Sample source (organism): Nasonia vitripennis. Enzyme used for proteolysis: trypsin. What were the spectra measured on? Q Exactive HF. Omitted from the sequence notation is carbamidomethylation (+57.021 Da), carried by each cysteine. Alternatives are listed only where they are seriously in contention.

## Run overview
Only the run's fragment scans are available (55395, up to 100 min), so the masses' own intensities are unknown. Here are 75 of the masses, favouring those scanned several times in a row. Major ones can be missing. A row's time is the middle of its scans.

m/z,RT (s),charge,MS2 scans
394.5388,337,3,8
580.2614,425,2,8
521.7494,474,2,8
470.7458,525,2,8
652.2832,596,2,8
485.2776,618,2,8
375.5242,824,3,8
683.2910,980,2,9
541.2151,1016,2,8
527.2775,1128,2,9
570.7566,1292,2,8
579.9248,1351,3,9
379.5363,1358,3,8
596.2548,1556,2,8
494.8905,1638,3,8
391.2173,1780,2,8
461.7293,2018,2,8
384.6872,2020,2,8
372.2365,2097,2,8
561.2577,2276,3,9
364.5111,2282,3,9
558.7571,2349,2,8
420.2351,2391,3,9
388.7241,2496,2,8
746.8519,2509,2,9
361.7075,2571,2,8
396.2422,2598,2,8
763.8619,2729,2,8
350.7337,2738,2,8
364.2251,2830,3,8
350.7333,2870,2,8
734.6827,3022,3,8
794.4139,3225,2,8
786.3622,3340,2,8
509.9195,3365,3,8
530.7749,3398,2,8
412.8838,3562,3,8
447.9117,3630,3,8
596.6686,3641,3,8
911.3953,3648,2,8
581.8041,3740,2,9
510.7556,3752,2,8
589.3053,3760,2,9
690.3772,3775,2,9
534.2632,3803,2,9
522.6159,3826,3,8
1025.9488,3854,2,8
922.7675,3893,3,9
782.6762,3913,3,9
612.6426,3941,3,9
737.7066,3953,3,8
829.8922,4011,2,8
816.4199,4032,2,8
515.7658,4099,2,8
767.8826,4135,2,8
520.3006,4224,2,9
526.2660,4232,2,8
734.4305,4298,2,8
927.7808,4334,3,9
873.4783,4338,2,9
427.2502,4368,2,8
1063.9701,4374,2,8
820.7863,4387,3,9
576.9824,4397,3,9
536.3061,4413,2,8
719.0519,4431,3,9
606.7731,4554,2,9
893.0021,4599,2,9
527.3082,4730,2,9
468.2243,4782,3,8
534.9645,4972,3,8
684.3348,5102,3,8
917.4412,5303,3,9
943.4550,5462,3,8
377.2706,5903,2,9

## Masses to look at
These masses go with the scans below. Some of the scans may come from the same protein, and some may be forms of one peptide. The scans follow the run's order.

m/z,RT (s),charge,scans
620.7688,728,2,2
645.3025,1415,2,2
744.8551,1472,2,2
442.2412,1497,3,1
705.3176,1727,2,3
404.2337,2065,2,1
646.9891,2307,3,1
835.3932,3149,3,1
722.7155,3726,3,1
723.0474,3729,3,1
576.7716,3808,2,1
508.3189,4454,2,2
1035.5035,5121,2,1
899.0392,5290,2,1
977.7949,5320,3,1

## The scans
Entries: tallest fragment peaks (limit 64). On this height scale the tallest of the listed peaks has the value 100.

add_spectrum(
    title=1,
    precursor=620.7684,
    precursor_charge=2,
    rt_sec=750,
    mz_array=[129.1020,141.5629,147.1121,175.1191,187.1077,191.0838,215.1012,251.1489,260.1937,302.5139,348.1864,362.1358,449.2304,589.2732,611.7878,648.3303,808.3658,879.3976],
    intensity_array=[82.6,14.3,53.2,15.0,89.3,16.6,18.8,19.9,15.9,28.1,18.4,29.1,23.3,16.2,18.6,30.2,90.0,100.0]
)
Peptide matches: {"DVM[Oxidation]ACAQTGSGK": 0.99}
Protein: RNA helicase (A0A7M7TC70)
Peaks accounted for: 129.1020 (y1-H2O) | 147.1121 (y1) | 187.1077 (a2) | 215.1012 (b2) | 348.1864 (y4) | 362.1358 (b3) | 449.2304 (y5) | 648.3303 (y7) | 808.3658 (y8) | 879.3976 (y9)

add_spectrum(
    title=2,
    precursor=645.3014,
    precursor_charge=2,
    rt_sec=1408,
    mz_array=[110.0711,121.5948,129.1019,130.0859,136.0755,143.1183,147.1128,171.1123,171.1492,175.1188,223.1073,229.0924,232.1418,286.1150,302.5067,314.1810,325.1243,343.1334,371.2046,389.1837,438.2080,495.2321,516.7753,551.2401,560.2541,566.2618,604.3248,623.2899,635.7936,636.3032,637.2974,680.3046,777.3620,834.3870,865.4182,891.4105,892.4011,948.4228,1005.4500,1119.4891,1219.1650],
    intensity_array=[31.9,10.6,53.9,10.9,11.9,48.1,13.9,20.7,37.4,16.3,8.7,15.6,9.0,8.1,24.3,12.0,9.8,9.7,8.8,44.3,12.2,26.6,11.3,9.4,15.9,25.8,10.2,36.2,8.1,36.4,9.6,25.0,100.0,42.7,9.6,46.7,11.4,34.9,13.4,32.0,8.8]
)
Peptide matches: {"GLGGGGGGPGGGGGYGR": 0.99}
Protein: RNA helicase (A0A7M7TC70)
Peaks accounted for: 136.0755 (immonium Y) | 143.1183 (a2) | 171.1123 (b2) | 175.1188 (y1) | 229.0924 (GGGG internal) | 232.1418 (y2) | 389.1837 (y9²⁺) | 438.2080 (b7-H2O) | 495.2321 (b8-H2O) | 560.2541 (y15²⁺) | 566.2618 (y6) | 623.2899 (y7) | 636.3032 (precursor-H2O²⁺) | 680.3046 (y8) | 777.3620 (y9) | 834.3870 (y10) | 891.4105 (y11) | 948.4228 (y12) | 1005.4500 (y13) | 1119.4891 (y15)

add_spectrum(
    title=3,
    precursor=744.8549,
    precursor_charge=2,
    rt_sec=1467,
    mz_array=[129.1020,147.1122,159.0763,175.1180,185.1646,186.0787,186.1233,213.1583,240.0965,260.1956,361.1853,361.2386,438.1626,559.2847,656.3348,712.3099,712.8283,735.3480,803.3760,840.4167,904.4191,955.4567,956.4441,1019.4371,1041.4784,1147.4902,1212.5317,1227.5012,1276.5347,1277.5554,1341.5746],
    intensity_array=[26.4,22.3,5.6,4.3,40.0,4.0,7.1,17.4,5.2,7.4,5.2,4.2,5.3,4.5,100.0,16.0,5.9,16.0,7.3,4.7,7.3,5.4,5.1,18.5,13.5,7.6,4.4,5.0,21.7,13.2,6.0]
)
Peptide matches: {"IVEQDTM[Oxidation]PPTGER": 0.99}
Protein: RNA helicase (A0A7M7TC70)
Peaks accounted for: 159.0763 (TG internal) | 175.1180 (y1) | 185.1646 (a2) | 213.1583 (b2) | 361.1853 (y3) | 559.2847 (y5) | 656.3348 (y6) | 803.3760 (y7) | 840.4167 (y8-CH4SO) | 904.4191 (y8) | 1019.4371 (y9) | 1147.4902 (y10) | 1276.5347 (y11)

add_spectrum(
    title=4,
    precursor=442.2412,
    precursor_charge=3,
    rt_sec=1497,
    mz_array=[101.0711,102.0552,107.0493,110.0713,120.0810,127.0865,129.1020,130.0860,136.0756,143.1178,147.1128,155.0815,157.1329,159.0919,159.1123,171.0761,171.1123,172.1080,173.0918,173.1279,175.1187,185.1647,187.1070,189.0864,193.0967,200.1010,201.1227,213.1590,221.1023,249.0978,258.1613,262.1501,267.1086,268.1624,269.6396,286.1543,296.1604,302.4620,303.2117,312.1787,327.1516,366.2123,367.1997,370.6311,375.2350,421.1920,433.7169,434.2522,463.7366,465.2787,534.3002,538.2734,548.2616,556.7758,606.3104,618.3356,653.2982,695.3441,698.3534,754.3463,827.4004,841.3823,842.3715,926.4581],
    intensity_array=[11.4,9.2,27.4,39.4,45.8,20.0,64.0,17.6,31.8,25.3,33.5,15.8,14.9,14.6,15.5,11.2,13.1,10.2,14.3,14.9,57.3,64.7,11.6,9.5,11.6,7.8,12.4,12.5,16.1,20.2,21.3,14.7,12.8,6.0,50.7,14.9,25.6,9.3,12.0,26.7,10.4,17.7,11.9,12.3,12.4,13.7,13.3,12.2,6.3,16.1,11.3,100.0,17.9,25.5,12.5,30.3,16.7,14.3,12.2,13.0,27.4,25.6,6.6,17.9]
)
Peptide matches: {"IVWVEEHEKR": 0.90}
Protein: RNA helicase (A0A7M7TC70)
Peaks accounted for: 102.0552 (immonium E) | 110.0713 (immonium H) | 159.0919 (immonium W) | 175.1187 (y1) | 185.1647 (a2) | 213.1590 (b2) | 303.2117 (y2) | 463.7366 (y7²⁺) | 548.2616 (y8-NH3²⁺) | 556.7758 (y8²⁺) | 606.3104 (y9²⁺) | 698.3534 (y5) | 827.4004 (y6) | 926.4581 (y7)

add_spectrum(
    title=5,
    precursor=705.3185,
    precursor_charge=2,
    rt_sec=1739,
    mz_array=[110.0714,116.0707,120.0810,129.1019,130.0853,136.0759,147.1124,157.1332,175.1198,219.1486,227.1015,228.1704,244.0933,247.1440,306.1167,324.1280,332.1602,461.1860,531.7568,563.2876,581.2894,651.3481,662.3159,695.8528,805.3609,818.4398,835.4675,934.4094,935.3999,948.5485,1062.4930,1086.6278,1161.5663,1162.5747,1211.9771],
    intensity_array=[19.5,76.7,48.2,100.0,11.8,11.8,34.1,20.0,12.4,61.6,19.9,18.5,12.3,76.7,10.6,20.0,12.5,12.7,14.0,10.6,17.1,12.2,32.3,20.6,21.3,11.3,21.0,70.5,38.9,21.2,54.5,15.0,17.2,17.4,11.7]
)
Peptide matches: not identified
Seems to contain ions of: EGHHIALAQSFAK, charge 2, m/z 704.87; its peaks: 147.1124 (y1) | 324.1280 (b3) | 461.1860 (b4) | 651.3481 (y6) | 835.4675 (y8) | 948.5485 (y9)

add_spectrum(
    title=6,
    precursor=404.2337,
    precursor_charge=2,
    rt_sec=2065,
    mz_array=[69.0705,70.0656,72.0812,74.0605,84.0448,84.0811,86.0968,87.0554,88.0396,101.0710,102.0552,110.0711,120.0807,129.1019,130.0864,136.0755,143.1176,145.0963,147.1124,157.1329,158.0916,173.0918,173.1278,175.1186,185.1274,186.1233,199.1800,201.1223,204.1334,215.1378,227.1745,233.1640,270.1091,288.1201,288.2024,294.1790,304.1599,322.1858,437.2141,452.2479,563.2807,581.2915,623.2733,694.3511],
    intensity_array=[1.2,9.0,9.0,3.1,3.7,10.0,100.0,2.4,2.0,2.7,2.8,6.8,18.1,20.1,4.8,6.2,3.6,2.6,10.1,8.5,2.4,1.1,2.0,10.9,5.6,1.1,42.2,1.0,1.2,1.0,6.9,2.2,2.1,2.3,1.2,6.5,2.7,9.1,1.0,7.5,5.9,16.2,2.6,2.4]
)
Peptide matches: {"LIEGTFK": 0.98}
Protein: Uncharacterized protein (100120884, A0A7M7G601)
Peaks accounted for: 74.0605 (immonium T) | 84.0448 (immonium E-H2O) | 84.0811 (immonium K-NH3) | 86.0968 (immonium L/I) | 102.0552 (immonium E) | 120.0807 (immonium F) | 129.1019 (y1-H2O) | 130.0864 (y1-NH3) | 147.1124 (y1) | 199.1800 (a2) | 227.1745 (b2) | 270.1091 (EGT-H2O internal) | 288.1201 (EGT internal) | 294.1790 (y2) | 452.2479 (y4) | 563.2807 (y5-H2O) | 581.2915 (y5)

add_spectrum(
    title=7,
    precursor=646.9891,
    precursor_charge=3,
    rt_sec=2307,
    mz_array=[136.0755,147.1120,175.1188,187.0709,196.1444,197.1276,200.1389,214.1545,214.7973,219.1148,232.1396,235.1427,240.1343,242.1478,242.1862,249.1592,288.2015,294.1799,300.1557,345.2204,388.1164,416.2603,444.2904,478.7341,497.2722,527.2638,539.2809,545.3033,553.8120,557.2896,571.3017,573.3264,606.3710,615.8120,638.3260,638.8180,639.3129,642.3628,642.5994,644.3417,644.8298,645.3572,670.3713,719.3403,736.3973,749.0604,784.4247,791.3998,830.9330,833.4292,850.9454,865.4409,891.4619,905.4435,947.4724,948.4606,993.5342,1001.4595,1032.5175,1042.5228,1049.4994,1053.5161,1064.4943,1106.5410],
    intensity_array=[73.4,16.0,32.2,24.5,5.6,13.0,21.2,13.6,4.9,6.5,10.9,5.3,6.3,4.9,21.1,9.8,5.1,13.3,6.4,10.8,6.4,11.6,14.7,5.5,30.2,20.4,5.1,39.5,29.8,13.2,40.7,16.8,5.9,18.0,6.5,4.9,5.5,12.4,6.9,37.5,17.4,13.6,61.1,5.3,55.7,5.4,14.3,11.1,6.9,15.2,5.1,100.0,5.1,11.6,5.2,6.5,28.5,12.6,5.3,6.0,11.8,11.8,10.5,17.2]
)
Peptide matches: {"M[Oxidation]RPAVVYGGSNM[Oxidation]VEQLR": 0.99}
Protein: RNA helicase (A0A7M7TC70)
Peaks accounted for: 136.0755 (immonium Y) | 175.1188 (y1) | 288.2015 (y2) | 416.2603 (y3) | 545.3033 (y4) | 571.3017 (b5) | 606.3710 (b6-CH4SO) | 670.3713 (b6) | 791.3998 (y6) | 833.4292 (b7) | 905.4435 (y7) | 947.4724 (b9) | 1042.5228 (y10-CH4SO) | 1049.4994 (y9) | 1106.5410 (y10)
Apparently also in the isolation window: GELKEYEVIGR, charge 2, m/z 646.85; its peaks: 187.0709 (b2) | 232.1396 (y2) | 300.1557 (b3) | 345.2204 (y3) | 444.2904 (y4) | 557.2896 (b5) | 736.3973 (y6) | 865.4409 (y7) | 948.4606 (b8) | 993.5342 (y8)

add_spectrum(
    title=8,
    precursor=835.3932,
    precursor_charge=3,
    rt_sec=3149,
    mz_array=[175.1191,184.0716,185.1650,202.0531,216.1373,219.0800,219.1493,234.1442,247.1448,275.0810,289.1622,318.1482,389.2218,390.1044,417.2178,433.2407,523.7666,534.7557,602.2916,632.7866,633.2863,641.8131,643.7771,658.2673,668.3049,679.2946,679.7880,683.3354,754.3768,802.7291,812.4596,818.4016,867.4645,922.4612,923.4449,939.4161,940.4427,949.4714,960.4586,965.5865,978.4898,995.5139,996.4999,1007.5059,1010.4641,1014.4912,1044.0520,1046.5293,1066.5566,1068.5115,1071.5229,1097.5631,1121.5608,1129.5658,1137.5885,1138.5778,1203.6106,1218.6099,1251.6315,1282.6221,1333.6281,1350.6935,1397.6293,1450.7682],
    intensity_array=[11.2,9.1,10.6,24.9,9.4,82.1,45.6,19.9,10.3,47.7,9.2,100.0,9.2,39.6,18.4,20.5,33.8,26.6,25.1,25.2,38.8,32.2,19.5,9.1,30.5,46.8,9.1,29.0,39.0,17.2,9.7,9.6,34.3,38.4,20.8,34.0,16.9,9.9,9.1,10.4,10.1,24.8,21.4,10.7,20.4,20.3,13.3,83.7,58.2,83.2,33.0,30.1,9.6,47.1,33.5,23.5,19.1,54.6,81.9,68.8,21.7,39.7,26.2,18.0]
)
Peptide matches: no peptide assigned

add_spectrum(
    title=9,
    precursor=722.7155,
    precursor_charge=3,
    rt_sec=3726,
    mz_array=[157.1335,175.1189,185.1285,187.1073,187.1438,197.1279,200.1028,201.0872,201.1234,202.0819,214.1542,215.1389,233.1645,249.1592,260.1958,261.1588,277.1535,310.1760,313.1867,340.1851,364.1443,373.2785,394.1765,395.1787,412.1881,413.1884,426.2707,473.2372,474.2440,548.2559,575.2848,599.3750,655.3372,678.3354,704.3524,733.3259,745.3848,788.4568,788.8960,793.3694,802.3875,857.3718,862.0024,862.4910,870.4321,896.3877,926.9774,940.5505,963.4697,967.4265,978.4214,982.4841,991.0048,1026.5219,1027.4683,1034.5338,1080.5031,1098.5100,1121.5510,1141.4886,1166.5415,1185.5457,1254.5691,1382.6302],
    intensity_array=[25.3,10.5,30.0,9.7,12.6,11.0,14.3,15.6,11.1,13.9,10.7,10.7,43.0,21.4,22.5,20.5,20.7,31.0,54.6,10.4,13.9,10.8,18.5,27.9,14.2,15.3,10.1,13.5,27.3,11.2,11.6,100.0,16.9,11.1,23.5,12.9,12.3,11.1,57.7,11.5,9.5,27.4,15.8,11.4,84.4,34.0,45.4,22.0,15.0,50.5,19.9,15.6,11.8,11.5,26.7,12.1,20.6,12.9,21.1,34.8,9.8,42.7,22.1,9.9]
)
Peptide matches: {"LAQLYSFNRPSSSDPEILK isolated at M+1": 0.99}
Protein: Uncharacterized protein (100120884, A0A7M7G601)
Peaks accounted for: 157.1335 (a2) | 185.1285 (b2) | 187.1438 (y3²⁺) | 260.1958 (y2) | 313.1867 (b3) | 340.1851 (PEI internal) | 373.2785 (y3) | 426.2707 (b4) | 599.3750 (y5) | 745.3848 (y13²⁺) | 788.8960 (y14²⁺) | 870.4321 (y15²⁺) | 926.9774 (y16²⁺) | 982.4841 (y17-NH3²⁺) | 991.0048 (y17²⁺) | 1026.5219 (y18²⁺)

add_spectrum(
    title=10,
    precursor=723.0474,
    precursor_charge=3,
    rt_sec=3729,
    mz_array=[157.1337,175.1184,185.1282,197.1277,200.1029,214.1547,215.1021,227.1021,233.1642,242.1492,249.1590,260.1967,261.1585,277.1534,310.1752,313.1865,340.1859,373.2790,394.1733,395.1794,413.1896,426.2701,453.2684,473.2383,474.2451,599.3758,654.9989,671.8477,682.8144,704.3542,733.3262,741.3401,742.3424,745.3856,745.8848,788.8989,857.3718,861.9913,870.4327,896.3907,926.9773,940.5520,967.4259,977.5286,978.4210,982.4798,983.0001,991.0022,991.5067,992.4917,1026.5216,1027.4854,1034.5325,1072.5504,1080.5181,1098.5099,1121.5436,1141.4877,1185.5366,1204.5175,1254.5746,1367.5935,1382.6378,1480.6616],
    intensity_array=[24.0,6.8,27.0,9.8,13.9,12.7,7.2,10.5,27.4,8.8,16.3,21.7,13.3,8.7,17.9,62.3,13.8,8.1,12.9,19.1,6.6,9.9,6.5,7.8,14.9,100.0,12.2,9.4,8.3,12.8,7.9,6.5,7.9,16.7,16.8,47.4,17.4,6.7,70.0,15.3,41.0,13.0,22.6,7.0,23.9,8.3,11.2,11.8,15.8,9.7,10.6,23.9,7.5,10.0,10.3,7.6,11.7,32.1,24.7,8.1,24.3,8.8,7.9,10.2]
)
Peptide matches: {"LAQLYSFNRPSSSDPEILK isolated at M+2": 0.99}
Protein: Uncharacterized protein (100120884, A0A7M7G601)
Peaks accounted for: 157.1337 (a2) | 185.1282 (b2) | 200.1029 (AQ internal) | 214.1547 (QL-CO internal) | 227.1021 (PE internal) | 242.1492 (QL internal) | 249.1590 (LY-CO internal) | 260.1967 (y2) | 277.1534 (LY internal) | 313.1865 (b3) | 340.1859 (PEI internal) | 373.2790 (y3) | 426.2701 (b4) | 453.2684 (PEIL internal) | 599.3758 (y5) | 671.8477 (y12²⁺) | 745.3856 (y13²⁺) | 745.8848 (y13²⁺ 13C) | 788.8989 (y14²⁺) | 870.4327 (y15²⁺) | 926.9773 (y16²⁺) | 991.0022 (y17²⁺) | 991.5067 (y17²⁺ 13C) | 1026.5216 (y18²⁺) | 1072.5504 (y10)

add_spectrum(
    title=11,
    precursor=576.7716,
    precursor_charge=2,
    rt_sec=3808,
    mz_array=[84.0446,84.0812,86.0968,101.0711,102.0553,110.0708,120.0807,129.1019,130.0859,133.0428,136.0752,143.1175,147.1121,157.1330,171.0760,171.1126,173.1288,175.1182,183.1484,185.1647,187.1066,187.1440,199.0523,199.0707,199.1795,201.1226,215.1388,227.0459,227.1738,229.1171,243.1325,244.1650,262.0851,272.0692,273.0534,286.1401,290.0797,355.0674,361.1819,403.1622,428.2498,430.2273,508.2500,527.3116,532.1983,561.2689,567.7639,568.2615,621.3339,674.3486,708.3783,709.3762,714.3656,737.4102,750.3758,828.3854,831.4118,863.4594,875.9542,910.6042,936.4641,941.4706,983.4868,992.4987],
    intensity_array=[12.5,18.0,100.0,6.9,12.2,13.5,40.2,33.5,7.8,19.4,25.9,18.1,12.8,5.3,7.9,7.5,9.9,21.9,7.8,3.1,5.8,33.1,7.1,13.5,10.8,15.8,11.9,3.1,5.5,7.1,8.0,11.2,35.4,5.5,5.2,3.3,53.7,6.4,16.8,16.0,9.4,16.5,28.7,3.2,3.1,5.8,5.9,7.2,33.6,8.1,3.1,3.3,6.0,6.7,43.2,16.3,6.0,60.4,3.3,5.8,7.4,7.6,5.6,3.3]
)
Peptide matches: {"CELELFGER": 0.99}
Protein: RNA helicase (A0A7M7TC70)
Peaks accounted for: 84.0446 (immonium E-H2O) | 86.0968 (immonium L/I) | 102.0553 (immonium E) | 120.0807 (immonium F) | 133.0428 (a1) | 175.1182 (y1) | 215.1388 (EL-CO internal) | 243.1325 (EL internal) | 262.0851 (a2) | 272.0692 (b2-H2O) | 290.0797 (b2) | 361.1819 (y3) | 403.1622 (b3) | 508.2500 (y4) | 567.7639 (precursor-H2O²⁺) | 568.2615 (precursor-NH3²⁺) | 621.3339 (y5) | 750.3758 (y6) | 863.4594 (y7) | 992.4987 (y8)

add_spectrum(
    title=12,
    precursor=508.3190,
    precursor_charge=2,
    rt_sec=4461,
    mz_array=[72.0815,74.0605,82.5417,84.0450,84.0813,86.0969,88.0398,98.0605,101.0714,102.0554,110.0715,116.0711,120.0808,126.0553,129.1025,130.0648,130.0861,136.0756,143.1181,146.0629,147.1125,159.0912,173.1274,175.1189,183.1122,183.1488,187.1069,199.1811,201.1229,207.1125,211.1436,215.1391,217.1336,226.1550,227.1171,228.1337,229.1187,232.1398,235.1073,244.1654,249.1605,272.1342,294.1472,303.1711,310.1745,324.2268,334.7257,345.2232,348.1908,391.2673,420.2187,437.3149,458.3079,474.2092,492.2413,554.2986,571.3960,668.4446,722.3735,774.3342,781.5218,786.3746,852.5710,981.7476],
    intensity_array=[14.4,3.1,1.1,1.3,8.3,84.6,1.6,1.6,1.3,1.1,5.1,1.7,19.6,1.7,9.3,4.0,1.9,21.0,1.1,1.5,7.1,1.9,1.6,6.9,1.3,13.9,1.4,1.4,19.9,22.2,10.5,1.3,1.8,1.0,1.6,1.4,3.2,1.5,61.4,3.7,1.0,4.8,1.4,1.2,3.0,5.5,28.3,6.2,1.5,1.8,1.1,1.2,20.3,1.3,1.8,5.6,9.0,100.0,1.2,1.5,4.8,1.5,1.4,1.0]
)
Peptide matches: {"YAIPIIIGR": 0.99}
Protein: RNA helicase (A0A7M7TC70)
Peaks accounted for: 86.0969 (immonium L/I) | 136.0756 (immonium Y) | 175.1189 (y1) | 183.1488 (IP-CO internal) | 207.1125 (a2) | 211.1436 (IP internal) | 232.1398 (y2) | 235.1073 (b2) | 324.2268 (IPI internal) | 334.7257 (y6²⁺) | 345.2232 (y3) | 348.1908 (b3) | 391.2673 (y7²⁺) | 437.3149 (IPII internal) | 458.3079 (y4) | 571.3960 (y5) | 668.4446 (y6) | 781.5218 (y7) | 852.5710 (y8)

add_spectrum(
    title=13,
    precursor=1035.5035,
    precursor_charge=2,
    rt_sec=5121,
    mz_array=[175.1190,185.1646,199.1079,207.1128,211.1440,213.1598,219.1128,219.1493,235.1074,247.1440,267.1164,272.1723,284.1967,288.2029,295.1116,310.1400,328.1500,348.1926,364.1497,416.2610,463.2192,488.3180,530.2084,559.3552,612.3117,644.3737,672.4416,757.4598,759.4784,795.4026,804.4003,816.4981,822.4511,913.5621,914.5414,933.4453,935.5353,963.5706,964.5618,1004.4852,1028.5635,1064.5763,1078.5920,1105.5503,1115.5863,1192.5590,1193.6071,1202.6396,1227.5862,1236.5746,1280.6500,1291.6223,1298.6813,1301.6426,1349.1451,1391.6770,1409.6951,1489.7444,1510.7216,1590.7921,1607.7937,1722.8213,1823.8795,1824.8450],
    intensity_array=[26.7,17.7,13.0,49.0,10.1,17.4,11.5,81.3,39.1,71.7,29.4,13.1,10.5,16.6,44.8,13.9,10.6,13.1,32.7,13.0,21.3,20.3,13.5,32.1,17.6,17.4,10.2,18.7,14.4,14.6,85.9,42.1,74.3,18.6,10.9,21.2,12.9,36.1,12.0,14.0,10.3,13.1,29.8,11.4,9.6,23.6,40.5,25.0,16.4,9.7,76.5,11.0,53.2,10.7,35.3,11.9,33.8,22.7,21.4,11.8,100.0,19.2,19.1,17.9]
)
Peptide matches: {"FVTDPTESDDFGSIASILR": 0.99}
Protein: Uncharacterized protein (100120884, A0A7M7G601)
Peaks accounted for: 175.1190 (y1) | 199.1079 (PT internal) | 219.1493 (a2) | 247.1440 (b2) | 288.2029 (y2) | 310.1400 (PTE-H2O internal) | 328.1500 (PTE internal) | 348.1926 (b3) | 463.2192 (b4) | 488.3180 (y4) | 530.2084 (PTESD internal) | 559.3552 (y5) | 672.4416 (y6) | 759.4784 (y7) | 795.4026 (y15-H2O²⁺) | 804.4003 (y15²⁺) | 816.4981 (y8) | 963.5706 (y9) | 1078.5920 (y10) | 1193.6071 (y11) | 1280.6500 (y12) | 1391.6770 (y13-H2O) | 1409.6951 (y13) | 1607.7937 (y15) | 1722.8213 (y16) | 1823.8795 (y17)

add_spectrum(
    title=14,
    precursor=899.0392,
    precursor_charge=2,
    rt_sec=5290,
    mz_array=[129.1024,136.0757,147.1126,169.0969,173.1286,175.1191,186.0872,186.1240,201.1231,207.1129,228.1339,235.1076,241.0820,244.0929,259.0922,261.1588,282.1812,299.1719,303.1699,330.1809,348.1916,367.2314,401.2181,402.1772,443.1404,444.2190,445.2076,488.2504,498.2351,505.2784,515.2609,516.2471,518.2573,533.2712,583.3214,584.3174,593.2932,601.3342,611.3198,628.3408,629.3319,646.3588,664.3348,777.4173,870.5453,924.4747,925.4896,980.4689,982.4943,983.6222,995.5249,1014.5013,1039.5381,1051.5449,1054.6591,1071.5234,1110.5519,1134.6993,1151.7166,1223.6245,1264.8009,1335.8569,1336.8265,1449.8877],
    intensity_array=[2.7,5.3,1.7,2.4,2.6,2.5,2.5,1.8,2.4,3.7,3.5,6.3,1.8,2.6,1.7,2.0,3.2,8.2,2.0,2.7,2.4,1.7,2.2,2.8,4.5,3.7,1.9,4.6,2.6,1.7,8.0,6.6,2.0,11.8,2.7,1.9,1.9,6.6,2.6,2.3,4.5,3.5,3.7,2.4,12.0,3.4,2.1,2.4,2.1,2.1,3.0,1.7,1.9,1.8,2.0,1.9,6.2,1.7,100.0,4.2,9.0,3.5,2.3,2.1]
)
Peptide matches: {"SFLNALPALPTIVTIAR": 0.99}
Protein: Uncharacterized protein (100120884, A0A7M7G601)
Peaks accounted for: 169.0969 (PA internal) | 173.1286 (VT-CO internal) | 175.1191 (y1) | 186.0872 (NA internal) | 201.1231 (VT internal) | 207.1129 (a2) | 228.1339 (LN internal) | 235.1076 (b2) | 261.1588 (FL internal) | 282.1812 (ALP internal) | 299.1719 (LNA internal) | 330.1809 (b3-H2O) | 348.1916 (b3) | 444.2190 (b4-H2O) | 445.2076 (b4-NH3) | 505.2784 (a5) | 515.2609 (b5-H2O) | 516.2471 (b5-NH3) | 533.2712 (b5) | 628.3408 (b6-H2O) | 629.3319 (b6-NH3) | 646.3588 (b6) | 870.5453 (y8) | 983.6222 (y9) | 1054.6591 (y10) | 1134.6993 (y11-NH3) | 1151.7166 (y11) | 1264.8009 (y12) | 1335.8569 (y13) | 1449.8877 (y14)

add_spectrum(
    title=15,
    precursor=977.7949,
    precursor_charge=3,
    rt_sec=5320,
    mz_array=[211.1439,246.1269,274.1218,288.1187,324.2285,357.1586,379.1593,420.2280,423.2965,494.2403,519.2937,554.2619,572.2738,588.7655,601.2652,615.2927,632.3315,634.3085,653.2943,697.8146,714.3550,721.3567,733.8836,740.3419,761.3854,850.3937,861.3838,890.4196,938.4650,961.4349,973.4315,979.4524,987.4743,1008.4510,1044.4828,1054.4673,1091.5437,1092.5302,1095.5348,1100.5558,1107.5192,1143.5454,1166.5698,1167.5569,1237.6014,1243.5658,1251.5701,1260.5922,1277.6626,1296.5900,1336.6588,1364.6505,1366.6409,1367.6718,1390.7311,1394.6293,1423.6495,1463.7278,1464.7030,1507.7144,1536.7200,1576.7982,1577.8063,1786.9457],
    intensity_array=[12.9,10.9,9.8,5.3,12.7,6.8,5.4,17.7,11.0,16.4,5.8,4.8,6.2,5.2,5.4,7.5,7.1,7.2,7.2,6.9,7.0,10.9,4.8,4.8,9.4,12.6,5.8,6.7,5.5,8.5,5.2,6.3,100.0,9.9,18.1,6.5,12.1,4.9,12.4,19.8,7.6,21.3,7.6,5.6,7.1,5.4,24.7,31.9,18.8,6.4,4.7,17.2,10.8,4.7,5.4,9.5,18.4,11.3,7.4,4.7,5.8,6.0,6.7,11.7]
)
Peptide matches: {"LTCPEPYFVSEALYCLPEELENTR isolated at M+1": 0.99}
Protein: Uncharacterized protein (100120884, A0A7M7G601)
Peaks accounted for: 288.1187 (SEA internal) | 357.1586 (b3-H2O) | 494.2403 (y8²⁺) | 601.2652 (b5) | 632.3315 (y5) | 761.3854 (y6) | 861.3838 (b7) | 890.4196 (y7) | 987.4743 (y8) | 1008.4510 (b8) | 1100.5558 (y9) | 1107.5192 (b9) | 1243.5658 (y10-NH3) | 1260.5922 (y10) | 1366.6409 (a12) | 1394.6293 (b12) | 1423.6495 (y11) | 1507.7144 (b13) | 1536.7200 (y12)

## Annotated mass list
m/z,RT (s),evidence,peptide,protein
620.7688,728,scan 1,DVM[Oxidation]ACAQTGSGK,RNA helicase (A0A7M7TC70)
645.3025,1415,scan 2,GLGGGGGGPGGGGGYGR,RNA helicase (A0A7M7TC70)
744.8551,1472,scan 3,IVEQDTM[Oxidation]PPTGER,RNA helicase (A0A7M7TC70)
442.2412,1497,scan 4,IVWVEEHEKR,RNA helicase (A0A7M7TC70)
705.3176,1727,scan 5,unlabelled,-
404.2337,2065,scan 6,LIEGTFK,Uncharacterized protein (A0A7M7G601)
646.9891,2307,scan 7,M[Oxidation]RPAVVYGGSNM[Oxidation]VEQLR,RNA helicase (A0A7M7TC70)
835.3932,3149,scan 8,unlabelled,-
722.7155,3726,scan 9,LAQLYSFNRPSSSDPEILK isolated at M+1,Uncharacterized protein (A0A7M7G601)
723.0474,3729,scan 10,LAQLYSFNRPSSSDPEILK isolated at M+2,Uncharacterized protein (A0A7M7G601)
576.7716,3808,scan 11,CELELFGER,RNA helicase (A0A7M7TC70)
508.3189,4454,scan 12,YAIPIIIGR,RNA helicase (A0A7M7TC70)
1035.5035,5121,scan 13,FVTDPTESDDFGSIASILR,Uncharacterized protein (A0A7M7G601)
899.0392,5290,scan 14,SFLNALPALPTIVTIAR,Uncharacterized protein (A0A7M7G601)
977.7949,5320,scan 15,LTCPEPYFVSEALYCLPEELENTR isolated at M+1,Uncharacterized protein (A0A7M7G601)

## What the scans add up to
- Scans 1, 2, 3, 4, 7, 11 and 12: 7 peptides of RNA helicase (A0A7M7TC70). These scans cover residues 76-92, 188-196, 251-259, 261-272, 332-348, 401-413 and 456-465 of its 704 residues.
- Scans 6, 9, 10, 13, 14 and 15: 5 peptides of Uncharacterized protein (100120884, A0A7M7G601). These scans cover residues 121-144, 156-174, 212-230 and 316-339 of its 387 residues.